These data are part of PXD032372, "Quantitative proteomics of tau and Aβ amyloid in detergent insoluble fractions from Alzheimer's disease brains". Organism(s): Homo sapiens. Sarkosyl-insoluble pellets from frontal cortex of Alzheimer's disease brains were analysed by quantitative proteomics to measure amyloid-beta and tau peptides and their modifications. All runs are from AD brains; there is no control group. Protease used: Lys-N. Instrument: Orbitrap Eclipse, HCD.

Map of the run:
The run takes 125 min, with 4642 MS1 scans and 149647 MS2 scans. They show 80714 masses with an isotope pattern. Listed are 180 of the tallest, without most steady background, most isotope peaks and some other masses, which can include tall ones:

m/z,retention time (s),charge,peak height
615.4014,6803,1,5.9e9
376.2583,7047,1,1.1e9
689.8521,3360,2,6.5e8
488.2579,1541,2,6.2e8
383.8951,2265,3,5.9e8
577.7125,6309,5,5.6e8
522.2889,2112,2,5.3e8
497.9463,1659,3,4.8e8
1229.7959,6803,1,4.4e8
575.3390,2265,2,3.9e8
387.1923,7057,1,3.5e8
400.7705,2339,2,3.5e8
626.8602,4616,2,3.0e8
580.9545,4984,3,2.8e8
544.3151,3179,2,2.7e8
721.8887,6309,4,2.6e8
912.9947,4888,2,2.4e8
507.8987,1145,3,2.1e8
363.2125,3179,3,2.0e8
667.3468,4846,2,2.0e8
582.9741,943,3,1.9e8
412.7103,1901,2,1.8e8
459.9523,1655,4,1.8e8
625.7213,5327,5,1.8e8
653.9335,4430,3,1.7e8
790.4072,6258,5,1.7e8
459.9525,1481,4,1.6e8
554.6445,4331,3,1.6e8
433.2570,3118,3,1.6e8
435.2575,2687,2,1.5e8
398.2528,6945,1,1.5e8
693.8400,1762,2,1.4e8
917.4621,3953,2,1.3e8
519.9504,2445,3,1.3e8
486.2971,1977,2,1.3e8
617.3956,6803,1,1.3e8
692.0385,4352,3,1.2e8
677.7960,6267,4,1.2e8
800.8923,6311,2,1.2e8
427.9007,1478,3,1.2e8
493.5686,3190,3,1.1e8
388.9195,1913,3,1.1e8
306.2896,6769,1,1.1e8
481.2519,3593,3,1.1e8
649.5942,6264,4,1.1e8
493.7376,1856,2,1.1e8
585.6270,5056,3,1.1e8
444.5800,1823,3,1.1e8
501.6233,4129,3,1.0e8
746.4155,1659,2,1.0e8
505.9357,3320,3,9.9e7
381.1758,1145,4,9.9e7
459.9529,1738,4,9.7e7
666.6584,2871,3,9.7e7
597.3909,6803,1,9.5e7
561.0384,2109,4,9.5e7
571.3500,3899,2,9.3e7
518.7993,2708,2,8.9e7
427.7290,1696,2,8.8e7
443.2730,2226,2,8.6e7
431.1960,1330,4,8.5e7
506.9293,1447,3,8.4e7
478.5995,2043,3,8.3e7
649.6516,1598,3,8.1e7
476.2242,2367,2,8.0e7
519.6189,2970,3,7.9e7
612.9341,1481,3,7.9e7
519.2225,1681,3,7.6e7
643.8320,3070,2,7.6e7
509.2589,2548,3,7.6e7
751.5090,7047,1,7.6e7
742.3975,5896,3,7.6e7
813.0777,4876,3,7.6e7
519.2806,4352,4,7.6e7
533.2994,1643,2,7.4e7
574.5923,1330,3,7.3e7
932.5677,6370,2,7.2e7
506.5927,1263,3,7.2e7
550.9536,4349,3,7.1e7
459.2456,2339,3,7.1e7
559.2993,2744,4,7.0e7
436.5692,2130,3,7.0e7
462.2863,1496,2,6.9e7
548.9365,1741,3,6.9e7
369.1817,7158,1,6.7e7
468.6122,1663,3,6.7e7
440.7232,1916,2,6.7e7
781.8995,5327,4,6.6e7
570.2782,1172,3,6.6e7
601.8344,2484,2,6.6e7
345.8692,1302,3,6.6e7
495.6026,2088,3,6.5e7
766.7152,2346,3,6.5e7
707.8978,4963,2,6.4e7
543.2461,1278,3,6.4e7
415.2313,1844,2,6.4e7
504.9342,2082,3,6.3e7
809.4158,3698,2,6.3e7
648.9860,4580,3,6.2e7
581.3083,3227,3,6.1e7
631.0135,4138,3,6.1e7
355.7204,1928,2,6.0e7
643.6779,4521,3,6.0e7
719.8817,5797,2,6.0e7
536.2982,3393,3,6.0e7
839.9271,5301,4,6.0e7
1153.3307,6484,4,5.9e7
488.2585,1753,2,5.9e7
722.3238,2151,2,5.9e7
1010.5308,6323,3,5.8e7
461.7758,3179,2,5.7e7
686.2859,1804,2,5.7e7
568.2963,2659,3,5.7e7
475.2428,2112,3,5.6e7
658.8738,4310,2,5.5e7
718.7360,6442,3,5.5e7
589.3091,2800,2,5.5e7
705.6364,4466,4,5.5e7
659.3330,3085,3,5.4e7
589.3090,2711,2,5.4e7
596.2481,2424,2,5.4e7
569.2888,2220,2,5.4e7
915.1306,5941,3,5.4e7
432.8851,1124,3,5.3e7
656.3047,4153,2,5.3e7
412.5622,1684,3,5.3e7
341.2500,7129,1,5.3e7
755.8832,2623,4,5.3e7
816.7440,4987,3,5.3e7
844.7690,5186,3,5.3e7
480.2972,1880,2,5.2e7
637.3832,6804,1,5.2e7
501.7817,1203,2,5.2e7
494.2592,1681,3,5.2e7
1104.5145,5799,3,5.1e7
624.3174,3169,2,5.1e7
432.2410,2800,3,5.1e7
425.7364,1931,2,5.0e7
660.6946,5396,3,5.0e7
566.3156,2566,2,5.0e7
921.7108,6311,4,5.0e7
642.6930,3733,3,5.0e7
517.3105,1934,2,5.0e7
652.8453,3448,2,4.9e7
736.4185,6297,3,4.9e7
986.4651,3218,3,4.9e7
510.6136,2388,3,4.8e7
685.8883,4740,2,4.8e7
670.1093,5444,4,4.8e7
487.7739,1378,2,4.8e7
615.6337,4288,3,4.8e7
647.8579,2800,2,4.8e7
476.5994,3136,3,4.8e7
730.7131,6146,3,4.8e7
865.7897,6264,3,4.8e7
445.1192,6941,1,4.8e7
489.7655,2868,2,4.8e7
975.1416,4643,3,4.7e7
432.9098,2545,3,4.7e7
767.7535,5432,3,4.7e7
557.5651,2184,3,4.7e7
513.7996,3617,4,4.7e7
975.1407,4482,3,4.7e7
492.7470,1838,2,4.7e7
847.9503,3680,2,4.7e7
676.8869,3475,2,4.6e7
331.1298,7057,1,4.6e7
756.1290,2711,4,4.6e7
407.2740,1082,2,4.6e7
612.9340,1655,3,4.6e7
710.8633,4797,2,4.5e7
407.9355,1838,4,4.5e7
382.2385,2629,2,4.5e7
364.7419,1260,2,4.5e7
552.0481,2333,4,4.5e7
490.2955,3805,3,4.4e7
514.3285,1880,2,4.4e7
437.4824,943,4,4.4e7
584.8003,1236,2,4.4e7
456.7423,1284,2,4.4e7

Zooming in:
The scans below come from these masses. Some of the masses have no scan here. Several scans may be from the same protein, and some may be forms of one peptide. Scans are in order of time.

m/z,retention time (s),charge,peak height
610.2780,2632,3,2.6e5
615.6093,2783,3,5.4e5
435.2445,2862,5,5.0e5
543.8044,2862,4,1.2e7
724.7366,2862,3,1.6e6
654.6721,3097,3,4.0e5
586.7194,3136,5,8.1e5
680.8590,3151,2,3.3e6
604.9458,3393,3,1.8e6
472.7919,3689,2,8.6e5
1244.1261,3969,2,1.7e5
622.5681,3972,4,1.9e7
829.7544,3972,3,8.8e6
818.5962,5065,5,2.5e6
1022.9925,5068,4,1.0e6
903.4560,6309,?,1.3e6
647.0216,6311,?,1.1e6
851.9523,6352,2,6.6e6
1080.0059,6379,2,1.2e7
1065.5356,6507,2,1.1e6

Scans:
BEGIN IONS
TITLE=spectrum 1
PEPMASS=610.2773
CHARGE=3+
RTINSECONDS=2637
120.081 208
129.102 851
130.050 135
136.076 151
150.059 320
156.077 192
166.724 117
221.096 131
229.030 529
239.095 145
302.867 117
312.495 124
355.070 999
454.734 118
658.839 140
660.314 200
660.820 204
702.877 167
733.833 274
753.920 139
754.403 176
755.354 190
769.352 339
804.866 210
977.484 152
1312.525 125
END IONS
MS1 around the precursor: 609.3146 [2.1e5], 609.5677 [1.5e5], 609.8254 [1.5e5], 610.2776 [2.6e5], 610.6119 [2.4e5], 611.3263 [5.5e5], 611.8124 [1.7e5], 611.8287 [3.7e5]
Peptide call: KLAEQAERYDDM[+15.9949]AAAM 90%
Protein: 14-3-3 protein beta/alpha (YWHAB, P31946)
Peak annotations: {"b13 2+": 769.35, "y1": 150.06, "b12 2+": 733.83, "b14 2+": 804.87, "b11 2+ 13C": 660.82, "b11 2+": 660.31, "immonium Y": 136.08, "y2": 221.10}

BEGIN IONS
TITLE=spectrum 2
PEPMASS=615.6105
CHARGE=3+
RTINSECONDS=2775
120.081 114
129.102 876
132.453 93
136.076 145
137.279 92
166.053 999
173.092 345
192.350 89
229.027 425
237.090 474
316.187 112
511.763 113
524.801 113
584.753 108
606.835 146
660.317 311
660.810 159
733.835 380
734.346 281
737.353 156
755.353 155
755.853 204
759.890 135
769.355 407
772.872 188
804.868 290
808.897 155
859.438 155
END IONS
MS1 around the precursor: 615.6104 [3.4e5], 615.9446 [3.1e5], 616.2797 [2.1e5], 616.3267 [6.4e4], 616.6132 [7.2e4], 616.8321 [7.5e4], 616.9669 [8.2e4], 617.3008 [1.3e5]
Relative to scan 1, the neutral mass is about 16.00 Da heavier. The peaks in common include that scan's b11 2+, b12 2+, b13 2+ and b14 2+. Moved by the same mass: that scan's y1 to 166.05, y2 to 237.09.
Peptide call: KLAEQAERYDDM[+15.9949]AAAM[+15.9949] 90%
Protein: 14-3-3 protein beta/alpha (YWHAB, P31946)
Peak annotations: {"y1": 166.05, "y2": 237.09, "b13 2+": 769.36, "b12 2+": 733.84, "y2-CH4SO": 173.09, "b11 2+": 660.32, "b14 2+": 804.87, "immonium Y": 136.08}

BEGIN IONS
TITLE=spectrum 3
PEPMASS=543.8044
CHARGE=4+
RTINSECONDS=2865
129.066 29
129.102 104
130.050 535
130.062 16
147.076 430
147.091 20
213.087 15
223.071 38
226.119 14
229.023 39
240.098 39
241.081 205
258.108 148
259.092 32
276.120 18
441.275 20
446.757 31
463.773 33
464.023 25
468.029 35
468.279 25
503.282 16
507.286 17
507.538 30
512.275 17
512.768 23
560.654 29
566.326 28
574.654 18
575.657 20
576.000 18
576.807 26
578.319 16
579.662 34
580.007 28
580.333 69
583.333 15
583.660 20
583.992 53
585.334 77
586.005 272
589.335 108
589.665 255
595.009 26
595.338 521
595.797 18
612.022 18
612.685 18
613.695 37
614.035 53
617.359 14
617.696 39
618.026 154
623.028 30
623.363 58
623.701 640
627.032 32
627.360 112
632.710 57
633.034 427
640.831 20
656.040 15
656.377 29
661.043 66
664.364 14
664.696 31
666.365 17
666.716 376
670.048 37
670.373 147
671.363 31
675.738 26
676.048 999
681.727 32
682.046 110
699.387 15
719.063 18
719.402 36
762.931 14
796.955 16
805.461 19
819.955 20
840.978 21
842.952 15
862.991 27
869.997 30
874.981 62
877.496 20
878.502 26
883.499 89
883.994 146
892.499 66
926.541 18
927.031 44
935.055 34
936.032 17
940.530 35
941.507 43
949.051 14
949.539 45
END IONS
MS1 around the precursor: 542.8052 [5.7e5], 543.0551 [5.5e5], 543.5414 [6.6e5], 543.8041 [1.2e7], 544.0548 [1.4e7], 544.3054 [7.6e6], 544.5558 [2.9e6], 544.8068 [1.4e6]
Peptide call: KNVVGARRSSWRVISSIEQ 90%
Protein: 14-3-3 protein beta/alpha (YWHAB, P31946) (or a close relative)
Peak annotations: {"b18 3+": 676.05, "y1-NH3": 130.05, "b16 3+": 595.34, "y1": 147.08, "b17 3+": 633.03, "y2-H2O": 258.11, "b16-NH3 2+": 883.99, "y18 3+": 682.05, "b16-H2O 2+": 883.50, "b16 2+": 892.50, "b17-NH3 2+": 940.53, "y2-NH3": 259.09, "y1-H2O": 129.07, "b15 3+": 566.33, "b4": 441.28, "b14 2+": 805.46, "y2": 276.12, "b14-NH3 2+": 796.96, "b12 2+": 699.39, "b2-NH3": 226.12, "b17 2+": 949.05}

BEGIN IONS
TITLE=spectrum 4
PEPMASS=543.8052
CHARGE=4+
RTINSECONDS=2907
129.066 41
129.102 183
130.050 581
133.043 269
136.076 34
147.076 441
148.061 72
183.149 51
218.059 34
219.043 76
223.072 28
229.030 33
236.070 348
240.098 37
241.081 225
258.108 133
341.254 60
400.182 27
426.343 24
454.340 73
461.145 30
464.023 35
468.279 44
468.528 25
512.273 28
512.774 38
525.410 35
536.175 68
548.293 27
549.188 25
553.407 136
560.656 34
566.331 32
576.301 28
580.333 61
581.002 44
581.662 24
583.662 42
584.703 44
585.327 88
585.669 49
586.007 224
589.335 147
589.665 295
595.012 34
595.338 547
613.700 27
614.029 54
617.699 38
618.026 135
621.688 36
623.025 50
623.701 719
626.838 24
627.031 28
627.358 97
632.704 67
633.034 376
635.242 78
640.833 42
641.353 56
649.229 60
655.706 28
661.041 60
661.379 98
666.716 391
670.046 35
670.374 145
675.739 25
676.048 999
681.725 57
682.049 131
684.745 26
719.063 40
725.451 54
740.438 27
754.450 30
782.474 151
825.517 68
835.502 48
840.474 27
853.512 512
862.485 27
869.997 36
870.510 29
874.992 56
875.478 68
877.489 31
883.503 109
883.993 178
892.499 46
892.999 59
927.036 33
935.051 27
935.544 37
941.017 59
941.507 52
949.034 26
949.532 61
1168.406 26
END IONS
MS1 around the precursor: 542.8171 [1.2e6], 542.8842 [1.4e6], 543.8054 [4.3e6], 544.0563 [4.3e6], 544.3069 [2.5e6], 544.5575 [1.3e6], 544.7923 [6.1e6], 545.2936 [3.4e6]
The same precursor as scan 3. The peaks in common include that scan's b15 3+, b16 2+, b16 3+, b17 2+, b17 3+, b18 3+, y1 and y18 3+.
Peptide call: KNVVGARRSSWRVISSIEQ 90%
Protein: 14-3-3 protein beta/alpha (YWHAB, P31946) (or a close relative)
Peak annotations: {"b18 3+": 676.05, "y1-NH3": 130.05, "b16 3+": 595.34, "y1": 147.08, "b17 3+": 633.03, "b16-NH3 2+": 883.99, "y2-H2O": 258.11, "y18 3+": 682.05, "b16-H2O 2+": 883.50, "b16 2+ 13C": 893.00, "b7": 725.45, "b16 2+": 892.50, "y1-H2O": 129.07, "b15 3+": 566.33, "b15-NH3 2+": 840.47, "b17 2+": 949.03}
Another precursor seems to contribute: KLVIVGDGAC[+57.0215]G (2+, m/z 544.79): y2 236.07, b3 341.25, b4 454.34, y6 536.18, b5 553.41, y7 635.24, b8 782.47, b9 853.51

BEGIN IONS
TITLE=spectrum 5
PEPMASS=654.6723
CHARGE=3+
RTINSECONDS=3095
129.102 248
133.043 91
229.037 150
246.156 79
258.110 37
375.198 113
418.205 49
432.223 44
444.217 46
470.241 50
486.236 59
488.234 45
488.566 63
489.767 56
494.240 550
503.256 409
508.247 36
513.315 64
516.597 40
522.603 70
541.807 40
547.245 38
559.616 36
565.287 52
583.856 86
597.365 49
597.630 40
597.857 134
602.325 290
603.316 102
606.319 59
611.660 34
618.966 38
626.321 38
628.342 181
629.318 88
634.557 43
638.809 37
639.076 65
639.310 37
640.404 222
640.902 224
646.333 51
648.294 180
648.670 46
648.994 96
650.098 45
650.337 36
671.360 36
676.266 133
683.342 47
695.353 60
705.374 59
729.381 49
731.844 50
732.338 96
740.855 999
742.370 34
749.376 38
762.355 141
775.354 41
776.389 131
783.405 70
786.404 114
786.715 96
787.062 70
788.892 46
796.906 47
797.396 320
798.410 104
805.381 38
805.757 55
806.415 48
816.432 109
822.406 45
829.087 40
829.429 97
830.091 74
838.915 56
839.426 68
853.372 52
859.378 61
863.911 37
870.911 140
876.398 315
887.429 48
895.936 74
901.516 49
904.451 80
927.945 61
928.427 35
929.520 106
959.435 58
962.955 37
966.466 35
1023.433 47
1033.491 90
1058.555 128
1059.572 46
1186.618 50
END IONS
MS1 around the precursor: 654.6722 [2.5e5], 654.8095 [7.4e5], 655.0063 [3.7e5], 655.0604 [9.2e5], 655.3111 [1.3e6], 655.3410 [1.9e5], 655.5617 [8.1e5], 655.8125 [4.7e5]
Peptide call: SWRVISSIEQKTERNE 90%
Protein: 14-3-3 protein beta/alpha (YWHAB, P31946)
Peak annotations: {"y5": 648.29, "y6": 776.39, "b9": 1058.56, "b7": 816.43, "b8": 929.52, "precursor-NH3 3+": 648.99, "y8": 1033.49, "y7": 904.45, "b10": 1186.62, "y3": 418.21, "y7-NH3": 887.43, "precursor-H2O 3+": 648.67, "y7-NH3 2+": 444.22, "y4": 547.25, "y8-H2O 2+": 508.25}

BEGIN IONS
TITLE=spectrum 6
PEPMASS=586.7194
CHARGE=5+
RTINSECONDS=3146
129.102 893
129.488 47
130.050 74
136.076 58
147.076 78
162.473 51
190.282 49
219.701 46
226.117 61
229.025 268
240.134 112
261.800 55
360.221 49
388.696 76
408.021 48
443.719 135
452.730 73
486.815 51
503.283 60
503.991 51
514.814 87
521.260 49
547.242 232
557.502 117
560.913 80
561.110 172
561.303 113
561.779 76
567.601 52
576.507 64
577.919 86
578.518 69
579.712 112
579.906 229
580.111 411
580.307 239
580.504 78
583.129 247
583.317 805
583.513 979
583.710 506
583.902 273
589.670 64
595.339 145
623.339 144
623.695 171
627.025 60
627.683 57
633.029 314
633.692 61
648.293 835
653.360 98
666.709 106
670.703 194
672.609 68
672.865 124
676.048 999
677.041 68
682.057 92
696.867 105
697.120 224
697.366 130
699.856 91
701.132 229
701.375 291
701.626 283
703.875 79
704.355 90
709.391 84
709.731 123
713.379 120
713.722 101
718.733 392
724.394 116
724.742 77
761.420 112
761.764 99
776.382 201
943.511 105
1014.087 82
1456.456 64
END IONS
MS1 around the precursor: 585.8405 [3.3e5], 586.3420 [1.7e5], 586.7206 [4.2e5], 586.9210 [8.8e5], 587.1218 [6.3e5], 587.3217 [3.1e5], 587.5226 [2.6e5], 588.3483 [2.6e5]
Compared with scan 4, this peptide measures about 757.37 Da heavier. The peaks in common include that scan's b16 3+, b17 3+ and b18 3+.
Peptide call: KNVVGARRSSWRVISSIEQKTERNE 90%
Protein: 14-3-3 protein beta/alpha (YWHAB, P31946)
Peak annotations: {"b18 3+": 676.05, "precursor-NH3 5+ 13C": 583.51, "y5": 648.29, "precursor-NH3 5+": 583.32, "precursor-NH3 5+ 13C2": 583.71, "b19 3+": 718.73, "b17 3+": 633.03, "precursor-H2O 5+": 583.13, "y4": 547.24, "y6": 776.38, "b16 3+": 595.34, "y7-H2O 2+": 443.72, "b20 3+": 761.42, "y6 2+": 388.70, "y1-H2O": 130.05, "y7 2+": 452.73, "b2-NH3": 226.12}

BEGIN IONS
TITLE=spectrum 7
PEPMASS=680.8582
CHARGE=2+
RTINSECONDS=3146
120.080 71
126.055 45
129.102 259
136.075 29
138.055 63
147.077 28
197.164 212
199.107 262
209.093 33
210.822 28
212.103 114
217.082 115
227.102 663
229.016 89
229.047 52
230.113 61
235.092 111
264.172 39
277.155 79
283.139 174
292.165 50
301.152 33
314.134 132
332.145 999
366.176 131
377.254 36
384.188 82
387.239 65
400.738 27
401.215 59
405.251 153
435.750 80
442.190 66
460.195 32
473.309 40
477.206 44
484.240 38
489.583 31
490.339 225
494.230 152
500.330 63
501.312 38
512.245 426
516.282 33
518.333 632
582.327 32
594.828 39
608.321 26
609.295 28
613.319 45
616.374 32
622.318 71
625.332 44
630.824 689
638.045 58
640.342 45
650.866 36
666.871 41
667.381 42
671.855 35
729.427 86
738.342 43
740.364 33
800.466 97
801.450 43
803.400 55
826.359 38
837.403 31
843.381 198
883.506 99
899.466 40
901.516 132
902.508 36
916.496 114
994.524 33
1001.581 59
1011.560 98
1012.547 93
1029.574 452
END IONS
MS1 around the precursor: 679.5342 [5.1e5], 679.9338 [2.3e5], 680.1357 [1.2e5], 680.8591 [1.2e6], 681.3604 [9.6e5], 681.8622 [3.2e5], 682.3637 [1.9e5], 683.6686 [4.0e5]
Peptide call: KYLIPNATQPES 99%
Protein: 14-3-3 protein beta/alpha (YWHAB, P31946)
Peak annotations: {"y3": 332.15, "int. PE": 227.10, "b4": 518.33, "b9": 1029.57, "int. PNATQ": 512.25, "int. PE-CO": 199.11, "a4": 490.34, "y8": 843.38, "int. PNA": 283.14, "b3": 405.25, "y3-H2O": 314.13, "b8": 901.52, "y2-H2O": 217.08, "int. PN": 212.10, "y2": 235.09, "b8-H2O": 883.51, "b9-H2O": 1011.56, "b7": 800.47, "b9-NH3": 1012.55, "b6": 729.43, "int. PNAT": 384.19, "int. YL": 277.16, "y4-H2O": 442.19, "b3-H2O": 387.24, "b4-H2O": 500.33, "int. TQ": 230.11, "a9": 1001.58, "b2": 292.17, "a2": 264.17, "y8-NH3": 826.36, "b4-NH3": 501.31, "a3": 377.25, "precursor-H2O 2+": 671.86, "int. ATQ": 301.15, "int. PE-H2O": 209.09, "immonium Y": 136.08, "int. PNATQP": 609.30, "b7 2+": 400.74}

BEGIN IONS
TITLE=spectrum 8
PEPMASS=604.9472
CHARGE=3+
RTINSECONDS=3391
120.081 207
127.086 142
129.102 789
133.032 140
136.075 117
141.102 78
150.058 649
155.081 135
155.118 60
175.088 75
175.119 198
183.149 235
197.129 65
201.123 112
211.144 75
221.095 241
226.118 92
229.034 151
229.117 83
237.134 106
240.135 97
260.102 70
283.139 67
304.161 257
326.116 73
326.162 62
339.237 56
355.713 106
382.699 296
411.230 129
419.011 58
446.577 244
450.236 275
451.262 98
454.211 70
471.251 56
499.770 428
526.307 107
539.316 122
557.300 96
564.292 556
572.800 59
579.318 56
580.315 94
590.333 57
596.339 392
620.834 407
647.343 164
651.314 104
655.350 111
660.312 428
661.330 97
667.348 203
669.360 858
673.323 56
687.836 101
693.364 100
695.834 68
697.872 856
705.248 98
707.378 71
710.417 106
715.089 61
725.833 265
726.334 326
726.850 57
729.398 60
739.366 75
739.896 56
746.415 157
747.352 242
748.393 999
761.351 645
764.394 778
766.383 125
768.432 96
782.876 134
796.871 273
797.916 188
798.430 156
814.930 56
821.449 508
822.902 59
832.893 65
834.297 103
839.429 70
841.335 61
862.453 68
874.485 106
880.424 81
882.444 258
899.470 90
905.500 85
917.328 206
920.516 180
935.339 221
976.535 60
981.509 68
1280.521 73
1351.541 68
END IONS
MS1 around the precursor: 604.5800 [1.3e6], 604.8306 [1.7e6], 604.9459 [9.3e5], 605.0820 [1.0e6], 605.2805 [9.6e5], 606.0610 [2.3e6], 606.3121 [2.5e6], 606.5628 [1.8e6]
Against scan 1, this peptide measures about 15.99 Da lighter. Recurring here: that scan's b11 2+, y1 and y2. Moved by the same mass, divided by the ion's charge: that scan's b12 2+ to 725.83, b13 2+ to 761.35, b14 2+ to 796.87.
Peptide call: KLAEQAERYDDMAAAM 90%
Protein: 14-3-3 protein beta/alpha (YWHAB, P31946)
Peak annotations: {"y1": 150.06, "b13 2+": 761.35, "b11 2+": 660.31, "b12 2+ 13C": 726.33, "b14 2+": 796.87, "b12 2+": 725.83, "y2": 221.10, "immonium Y": 136.08, "b11-H2O 2+": 651.31}
Another precursor seems to contribute: KPLAEGPQVTGPIEVPAARAEER (4+, m/z 604.58): y1 175.12, y2 304.16, b3 339.24, b5 539.32, b6 596.34, b8 821.45, y8 899.47, b9 920.52

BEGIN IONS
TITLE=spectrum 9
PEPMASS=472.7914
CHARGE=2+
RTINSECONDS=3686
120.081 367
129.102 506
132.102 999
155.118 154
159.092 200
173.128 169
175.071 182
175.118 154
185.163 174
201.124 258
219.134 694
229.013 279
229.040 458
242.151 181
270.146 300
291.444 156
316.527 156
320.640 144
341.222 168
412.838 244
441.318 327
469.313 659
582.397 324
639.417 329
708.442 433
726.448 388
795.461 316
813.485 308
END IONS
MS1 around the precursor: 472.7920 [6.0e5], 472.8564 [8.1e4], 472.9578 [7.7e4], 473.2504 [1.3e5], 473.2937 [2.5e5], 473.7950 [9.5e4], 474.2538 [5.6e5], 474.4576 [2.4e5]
Peptide call: KGALVLGSSL 99%
Protein: Glycogenin-1 (GYG1, P46976)
Peak annotations: {"y1": 132.10, "y2": 219.13, "b5": 469.31, "b8-H2O": 708.44, "b8": 726.45, "b7": 639.42, "a5": 441.32, "b6": 582.40, "b9": 813.49, "y2-H2O": 201.12, "int. SS": 175.07, "int. GAL": 242.15}

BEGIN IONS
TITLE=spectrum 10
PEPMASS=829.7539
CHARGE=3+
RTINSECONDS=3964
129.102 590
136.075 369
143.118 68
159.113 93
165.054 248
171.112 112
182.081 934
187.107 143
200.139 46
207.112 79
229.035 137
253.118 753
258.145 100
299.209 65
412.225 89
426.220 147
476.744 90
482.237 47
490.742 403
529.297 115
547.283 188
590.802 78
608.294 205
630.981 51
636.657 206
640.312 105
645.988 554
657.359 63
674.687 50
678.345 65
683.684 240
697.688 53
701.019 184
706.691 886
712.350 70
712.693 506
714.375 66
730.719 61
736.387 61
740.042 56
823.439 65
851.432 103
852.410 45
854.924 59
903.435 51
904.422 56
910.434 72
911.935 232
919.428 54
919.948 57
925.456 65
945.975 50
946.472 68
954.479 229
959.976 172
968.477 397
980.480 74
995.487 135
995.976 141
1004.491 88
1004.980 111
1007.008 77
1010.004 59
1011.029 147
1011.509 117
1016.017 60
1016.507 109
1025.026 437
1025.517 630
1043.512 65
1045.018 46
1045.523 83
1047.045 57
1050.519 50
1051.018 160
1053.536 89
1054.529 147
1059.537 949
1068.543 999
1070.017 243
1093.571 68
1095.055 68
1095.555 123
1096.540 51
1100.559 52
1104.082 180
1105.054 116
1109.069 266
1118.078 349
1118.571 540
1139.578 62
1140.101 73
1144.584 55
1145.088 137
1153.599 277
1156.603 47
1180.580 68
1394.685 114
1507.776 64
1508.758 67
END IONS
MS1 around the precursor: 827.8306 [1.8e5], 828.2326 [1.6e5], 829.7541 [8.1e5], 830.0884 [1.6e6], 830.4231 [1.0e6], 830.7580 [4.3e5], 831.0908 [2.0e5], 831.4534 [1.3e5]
Peptide call: KAVTEQGHELSNEERNLLSVAY 99%
Protein: 14-3-3 protein beta/alpha (YWHAB, P31946)
Peak annotations: {"b19 2+": 1068.54, "b19-H2O 2+": 1059.54, "y1": 182.08, "y2": 253.12, "b20 2+ 13C": 1118.57, "b18 2+": 1025.03, "b9 2+": 490.74, "b17 2+": 968.48, "immonium Y": 136.08, "b20 2+": 1118.08, "b21 2+": 1153.60, "b20-H2O 2+": 1109.07, "b16 2+": 911.94, "b10 2+": 547.28, "b17-NH3 2+": 959.98, "b8 2+": 426.22, "int. SV": 187.11, "b21-NH3 2+": 1145.09, "b5": 529.30, "y12": 1394.69, "int. AV": 171.11, "b18-NH3 2+": 1016.51, "b8": 851.43, "int. SVA": 258.15, "int. SV-CO": 159.11, "b11 2+": 590.80, "b9": 980.48, "b13 2+": 712.35, "b11": 1180.58, "b10": 1093.57, "int. AV-CO": 143.12, "b7": 714.38, "b3": 299.21, "a8": 823.44, "y13": 1507.78, "b6": 657.36, "b18-H2O 2+": 1016.02, "b15 2+": 854.92, "b21-H2O 2+": 1144.58, "b16-NH3 2+": 903.44, "b9-NH3 2+": 482.24, "b2": 200.14}

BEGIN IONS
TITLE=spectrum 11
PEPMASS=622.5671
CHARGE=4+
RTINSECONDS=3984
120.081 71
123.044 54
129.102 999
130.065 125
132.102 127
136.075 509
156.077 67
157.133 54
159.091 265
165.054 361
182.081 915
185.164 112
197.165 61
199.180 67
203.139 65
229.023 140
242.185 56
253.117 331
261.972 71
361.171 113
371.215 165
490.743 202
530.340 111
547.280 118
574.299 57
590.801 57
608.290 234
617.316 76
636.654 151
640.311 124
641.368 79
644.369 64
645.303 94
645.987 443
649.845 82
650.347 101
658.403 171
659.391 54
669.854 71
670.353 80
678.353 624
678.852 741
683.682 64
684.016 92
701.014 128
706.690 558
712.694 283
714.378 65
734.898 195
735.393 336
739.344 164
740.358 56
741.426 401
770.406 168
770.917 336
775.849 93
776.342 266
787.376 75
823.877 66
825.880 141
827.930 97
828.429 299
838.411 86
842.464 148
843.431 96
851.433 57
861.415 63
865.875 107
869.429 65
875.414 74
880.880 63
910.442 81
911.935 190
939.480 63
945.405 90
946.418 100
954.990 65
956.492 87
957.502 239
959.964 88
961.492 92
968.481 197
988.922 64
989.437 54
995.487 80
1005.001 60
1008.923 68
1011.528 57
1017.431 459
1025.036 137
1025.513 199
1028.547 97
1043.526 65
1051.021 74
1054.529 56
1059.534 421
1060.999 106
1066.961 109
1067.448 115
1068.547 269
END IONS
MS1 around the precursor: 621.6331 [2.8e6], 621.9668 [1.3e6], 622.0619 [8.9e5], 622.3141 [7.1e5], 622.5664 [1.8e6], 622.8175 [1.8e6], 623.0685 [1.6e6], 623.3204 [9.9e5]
The same neutral mass as scan 10, in a different charge state and at about the same time. The peaks in common include that scan's b9 2+, b10 2+, b11 2+, b16 2+, b17 2+, b19 2+, y1 and y2.
Peptide call: KAVTEQGHELSNEERNLLSVAY 99%
Protein: 14-3-3 protein beta/alpha (YWHAB, P31946)
Peak annotations: {"y1": 182.08, "immonium Y": 136.08, "b17 3+": 645.99, "b19-H2O 2+": 1059.53, "y2": 253.12, "b19 3+": 712.69, "b19 2+": 1068.55, "b16 3+": 608.29, "b9 2+": 490.74, "b17 2+": 968.48, "b16 2+": 911.94, "b10 2+": 547.28, "b18 3+ 13C": 684.02, "b17-NH3 2+": 959.96, "b7": 714.38, "b18 3+": 683.68, "b8": 851.43, "b11 2+": 590.80}
Another precursor seems to contribute: KQSFTM[+15.9949]VADTPENLRL (3+, m/z 622.65): y1 132.10, y5 644.37, b6 739.34, y6 741.43, b7 838.41, y8 957.50

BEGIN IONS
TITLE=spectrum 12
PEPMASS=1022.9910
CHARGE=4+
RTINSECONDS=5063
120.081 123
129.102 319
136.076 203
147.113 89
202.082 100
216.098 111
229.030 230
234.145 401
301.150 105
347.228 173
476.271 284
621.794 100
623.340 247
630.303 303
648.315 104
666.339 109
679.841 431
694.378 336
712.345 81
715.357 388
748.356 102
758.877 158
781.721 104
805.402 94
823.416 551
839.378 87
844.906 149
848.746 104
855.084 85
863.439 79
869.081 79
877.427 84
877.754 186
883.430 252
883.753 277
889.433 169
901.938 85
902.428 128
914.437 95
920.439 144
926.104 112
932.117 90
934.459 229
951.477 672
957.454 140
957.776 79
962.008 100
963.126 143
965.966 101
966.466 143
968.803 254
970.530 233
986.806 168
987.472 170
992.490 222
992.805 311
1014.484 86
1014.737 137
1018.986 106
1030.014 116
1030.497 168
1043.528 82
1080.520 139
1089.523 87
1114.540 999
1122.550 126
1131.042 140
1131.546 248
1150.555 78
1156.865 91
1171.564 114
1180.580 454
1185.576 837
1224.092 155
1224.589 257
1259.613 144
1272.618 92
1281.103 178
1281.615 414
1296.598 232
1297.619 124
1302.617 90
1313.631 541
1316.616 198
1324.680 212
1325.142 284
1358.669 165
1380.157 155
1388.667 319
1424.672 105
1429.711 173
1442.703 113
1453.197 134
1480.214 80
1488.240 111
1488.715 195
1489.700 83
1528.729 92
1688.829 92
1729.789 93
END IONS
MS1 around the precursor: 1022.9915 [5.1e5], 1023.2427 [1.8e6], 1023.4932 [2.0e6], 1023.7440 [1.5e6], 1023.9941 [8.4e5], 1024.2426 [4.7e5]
Peptide call: KGDYFRYLSEVASGDNKQTTVSNSQQAYQEAFEISK 99%
Protein: 14-3-3 protein beta/alpha (YWHAB, P31946)
Peak annotations: {"y9": 1114.54, "y10": 1185.58, "y8": 951.48, "y7": 823.42, "y11": 1313.63, "b21 2+": 1180.58, "b11 2+": 679.84, "b23 2+ 13C": 1281.62, "y2": 234.15, "b12 2+": 715.36, "y6": 694.38, "b25 2+": 1388.67, "y1-H2O": 129.10, "b10 2+": 630.30, "y4": 476.27, "b22 2+ 13C": 1224.59, "b26 3+": 968.80, "b24 3+": 883.43, "b20 2+ 13C": 1131.55, "y5": 623.34, "y11-NH3": 1296.60, "y8-NH3": 934.46, "b27 3+": 992.49, "immonium Y": 136.08, "b23 2+": 1281.10, "y3": 347.23, "b12": 1429.71, "b11": 1358.67, "b13 2+": 758.88, "b25-NH3 2+": 1380.16, "b22 2+": 1224.09, "b15 2+": 844.91, "b10": 1259.61, "b17 2+ 13C": 966.47, "b17-NH3 2+": 957.45, "b20 2+": 1131.04, "b19 2+": 1080.52, "immonium F": 120.08, "b18 2+": 1030.01, "b21-H2O 2+": 1171.56, "b25 3+": 926.10, "int. SQ": 216.10, "y12-NH3": 1424.67, "b3": 301.15, "y11-H2O 2+": 648.32, "b17 2+": 965.97, "b10-NH3 2+": 621.79, "int. SN": 202.08, "y7-H2O": 805.40, "y15": 1729.79, "b23-NH3 2+": 1272.62, "y13": 1528.73, "y1": 147.11, "b29 3+": 1089.52, "b8": 1043.53, "y12-H2O 2+": 712.35, "y27 2+": 1480.21}

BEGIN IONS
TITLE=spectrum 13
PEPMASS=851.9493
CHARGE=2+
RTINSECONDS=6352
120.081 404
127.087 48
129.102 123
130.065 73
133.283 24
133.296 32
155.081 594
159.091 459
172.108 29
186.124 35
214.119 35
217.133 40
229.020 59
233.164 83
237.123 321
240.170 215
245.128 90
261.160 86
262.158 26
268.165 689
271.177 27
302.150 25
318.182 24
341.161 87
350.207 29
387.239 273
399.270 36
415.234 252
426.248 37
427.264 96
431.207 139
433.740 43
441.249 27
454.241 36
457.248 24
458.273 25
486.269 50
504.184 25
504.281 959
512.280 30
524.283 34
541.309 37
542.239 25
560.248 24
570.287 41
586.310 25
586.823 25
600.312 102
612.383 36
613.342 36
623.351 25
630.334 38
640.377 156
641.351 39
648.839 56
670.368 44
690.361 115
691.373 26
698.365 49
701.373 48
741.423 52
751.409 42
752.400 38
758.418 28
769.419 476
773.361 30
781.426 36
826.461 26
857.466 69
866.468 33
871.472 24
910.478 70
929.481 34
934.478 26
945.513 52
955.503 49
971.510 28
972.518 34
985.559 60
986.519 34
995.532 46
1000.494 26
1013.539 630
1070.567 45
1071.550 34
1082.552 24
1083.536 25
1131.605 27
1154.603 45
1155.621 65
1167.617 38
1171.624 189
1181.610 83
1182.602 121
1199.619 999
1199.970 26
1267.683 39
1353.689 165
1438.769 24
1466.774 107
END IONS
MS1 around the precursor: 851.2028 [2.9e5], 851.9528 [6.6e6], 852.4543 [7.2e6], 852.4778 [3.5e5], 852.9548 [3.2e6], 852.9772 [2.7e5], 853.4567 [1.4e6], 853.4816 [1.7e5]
Peptide call: KAAGVNVEPFWPGLFA 99%
Protein: Large ribosomal subunit protein P1 (RPLP1, P05386)
Peak annotations: {"b11": 1199.62, "y5": 504.28, "int. PGL": 268.17, "b10": 1013.54, "int. PG": 155.08, "b8": 769.42, "immonium W": 159.09, "immonium F": 120.08, "y2": 237.12, "int. PGLF": 415.23, "a11": 1171.62, "b13": 1353.69, "b7": 640.38, "int. PFW": 431.21, "b11-NH3": 1182.60, "y6": 690.36, "b14": 1466.77, "b11 2+": 600.31, "b5": 427.26, "int. PF": 245.13, "int. WPG": 341.16, "int. LF": 261.16, "b11-H2O": 1181.61, "int. LF-CO": 233.16, "b12 2+": 648.84, "a8": 741.42, "int. PFWPGL": 698.37, "int. PG-CO": 127.09, "b10-H2O": 995.53, "b9 2+": 433.74, "b8-H2O": 751.41, "int. PF-CO": 217.13, "b6": 541.31, "a7": 612.38, "int. WPGL": 454.24, "a5": 399.27, "int. VN": 214.12, "int. VN-CO": 186.12, "b6-NH3": 524.28, "b9": 866.47, "y3": 350.21, "b3": 271.18, "y8": 934.48, "b7-NH3": 623.35, "int. EPFW": 560.25, "int. GLF": 318.18}

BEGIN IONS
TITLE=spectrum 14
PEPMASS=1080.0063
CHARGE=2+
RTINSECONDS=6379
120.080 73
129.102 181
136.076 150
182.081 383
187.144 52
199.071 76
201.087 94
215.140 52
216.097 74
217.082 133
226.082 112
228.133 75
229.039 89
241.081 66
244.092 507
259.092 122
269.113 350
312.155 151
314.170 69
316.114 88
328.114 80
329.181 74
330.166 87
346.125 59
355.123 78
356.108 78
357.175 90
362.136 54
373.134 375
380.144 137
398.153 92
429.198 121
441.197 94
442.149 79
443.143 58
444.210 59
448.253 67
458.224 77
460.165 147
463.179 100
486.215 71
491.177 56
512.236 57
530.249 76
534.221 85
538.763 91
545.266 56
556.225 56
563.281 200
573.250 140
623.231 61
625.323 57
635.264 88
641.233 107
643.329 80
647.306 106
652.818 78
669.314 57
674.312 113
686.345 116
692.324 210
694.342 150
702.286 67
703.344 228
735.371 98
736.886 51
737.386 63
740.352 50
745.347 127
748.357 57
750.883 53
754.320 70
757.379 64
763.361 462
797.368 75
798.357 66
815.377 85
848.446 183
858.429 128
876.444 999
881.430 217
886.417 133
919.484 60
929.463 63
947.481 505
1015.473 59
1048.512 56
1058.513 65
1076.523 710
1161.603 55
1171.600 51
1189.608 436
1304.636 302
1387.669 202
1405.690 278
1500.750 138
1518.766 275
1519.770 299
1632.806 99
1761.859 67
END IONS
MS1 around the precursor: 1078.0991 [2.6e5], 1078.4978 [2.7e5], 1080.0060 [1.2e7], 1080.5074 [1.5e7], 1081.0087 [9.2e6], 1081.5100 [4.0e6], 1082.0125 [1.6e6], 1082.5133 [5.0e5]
Peptide call: KTAFDEAIAELDTLNEESY 99%
Protein: 14-3-3 protein beta/alpha (YWHAB, P31946)
Peak annotations: {"b8": 876.44, "b10": 1076.52, "int. NE": 244.09, "b9": 947.48, "b7": 763.36, "b11": 1189.61, "y1": 182.08, "int. NEE": 373.13, "y2": 269.11, "b12": 1304.64, "b14 13C": 1519.77, "b13": 1405.69, "b14": 1518.77, "b13 2+": 703.34, "b16 2+": 881.43, "b6": 692.32, "b13-H2O": 1387.67, "b5": 563.28, "a8": 848.45, "int. LDT-H2O": 312.16, "immonium Y": 136.08, "b13-H2O 2+": 694.34, "int. NEES": 460.17, "b14-H2O": 1500.75, "y3-H2O": 380.14, "int. DT": 217.08, "b8-H2O": 858.43, "b7-H2O": 745.35, "int. EE": 259.09, "int. DEAI": 429.20, "b6-H2O": 674.31, "int. NE-H2O": 226.08, "y5": 641.23, "int. AFDE": 463.18, "b15": 1632.81, "a7": 735.37, "int. EA": 201.09, "y3": 398.15, "b10 2+": 538.76, "int. LNE": 357.18, "int. DEA": 316.11, "int. LDT": 330.17, "int. EES-H2O": 328.11, "b12 2+": 652.82, "int. NEE-H2O": 355.12, "int. TLNE": 458.22, "int. DT-H2O": 199.07, "b10-NH3 2+": 530.25, "int. LN": 228.13, "int. TLN": 329.18, "int. NE-CO": 216.10, "immonium F": 120.08, "int. LNEE": 486.22, "y6": 754.32, "int. EAI": 314.17, "b16": 1761.86, "b4": 448.25, "int. EE-H2O": 241.08, "b10-H2O": 1058.51, "b9-H2O": 929.46, "y5-H2O": 623.23, "a9": 919.48, "int. DTLN": 444.21, "int. EES": 346.13, "b5-H2O": 545.27, "b14-H2O 2+": 750.88, "int. TL-CO": 187.14, "int. TL": 215.14, "b11-H2O": 1171.60}

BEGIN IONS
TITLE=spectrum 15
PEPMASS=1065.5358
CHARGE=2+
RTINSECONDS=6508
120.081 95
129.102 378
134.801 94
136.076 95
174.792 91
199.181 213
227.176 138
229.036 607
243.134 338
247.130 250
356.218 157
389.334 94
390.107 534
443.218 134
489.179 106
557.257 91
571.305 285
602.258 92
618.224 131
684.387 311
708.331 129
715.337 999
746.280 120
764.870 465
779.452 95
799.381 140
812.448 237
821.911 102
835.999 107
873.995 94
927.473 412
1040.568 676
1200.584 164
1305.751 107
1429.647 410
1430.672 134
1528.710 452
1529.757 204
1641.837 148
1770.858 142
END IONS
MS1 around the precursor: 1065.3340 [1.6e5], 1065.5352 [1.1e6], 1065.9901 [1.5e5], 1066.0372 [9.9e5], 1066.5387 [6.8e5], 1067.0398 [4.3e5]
Peptide call: KIEAELQDIC[+57.0215]NDVLELLD 99%
Protein: 14-3-3 protein beta/alpha (YWHAB, P31946)
Peak annotations: {"b12 2+": 715.34, "b9": 1040.57, "int. C[+57.0215]ND": 390.11, "b13 2+": 764.87, "b13": 1528.71, "b8": 927.47, "b12": 1429.65, "int. IE": 243.13, "b6": 684.39, "b5": 571.31, "y2": 247.13, "b7": 812.45, "int. LL-CO": 199.18, "b10": 1200.58, "int. LEL": 356.22, "b14": 1641.84, "b15": 1770.86, "int. LL": 227.18}

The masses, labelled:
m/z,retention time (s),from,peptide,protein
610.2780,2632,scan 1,KLAEQAERYDDM[+15.9949]AAAM,YWHAB
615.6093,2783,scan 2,KLAEQAERYDDM[+15.9949]AAAM[+15.9949],YWHAB
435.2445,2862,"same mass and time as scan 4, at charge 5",KNVVGARRSSWRVISSIEQ,YWHAB (or a close relative)
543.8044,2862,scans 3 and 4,KNVVGARRSSWRVISSIEQ,YWHAB (or a close relative)
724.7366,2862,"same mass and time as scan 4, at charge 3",KNVVGARRSSWRVISSIEQ,YWHAB (or a close relative)
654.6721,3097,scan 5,SWRVISSIEQKTERNE,YWHAB
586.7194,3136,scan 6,KNVVGARRSSWRVISSIEQKTERNE,YWHAB
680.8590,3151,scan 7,KYLIPNATQPES,YWHAB
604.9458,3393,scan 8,KLAEQAERYDDMAAAM,YWHAB
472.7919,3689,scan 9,KGALVLGSSL,GYG1
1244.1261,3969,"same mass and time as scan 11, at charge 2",KAVTEQGHELSNEERNLLSVAY,YWHAB
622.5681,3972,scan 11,KAVTEQGHELSNEERNLLSVAY,YWHAB
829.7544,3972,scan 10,KAVTEQGHELSNEERNLLSVAY,YWHAB
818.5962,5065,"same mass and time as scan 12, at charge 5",KGDYFRYLSEVASGDNKQTTVSNSQQAYQEAFEISK,YWHAB
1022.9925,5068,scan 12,KGDYFRYLSEVASGDNKQTTVSNSQQAYQEAFEISK,YWHAB
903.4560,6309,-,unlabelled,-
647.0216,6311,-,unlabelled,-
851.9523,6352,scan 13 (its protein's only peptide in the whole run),KAAGVNVEPFWPGLFA,RPLP1 (rests on one peptide)
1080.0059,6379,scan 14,KTAFDEAIAELDTLNEESY,YWHAB
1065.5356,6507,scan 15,KIEAELQDIC[+57.0215]NDVLELLD,YWHAB

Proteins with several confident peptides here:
- Scans 1, 2, 3, 4, 5, 6, 7, 8, 10, 11, 12, 14 and 15: 9 peptides of 14-3-3 protein beta/alpha (YWHAB, P31946). These scans cover residues 13-75, 87-116, 124-159 and 195-213 of its 246 residues. 1 of the peptides could also come from a close relative.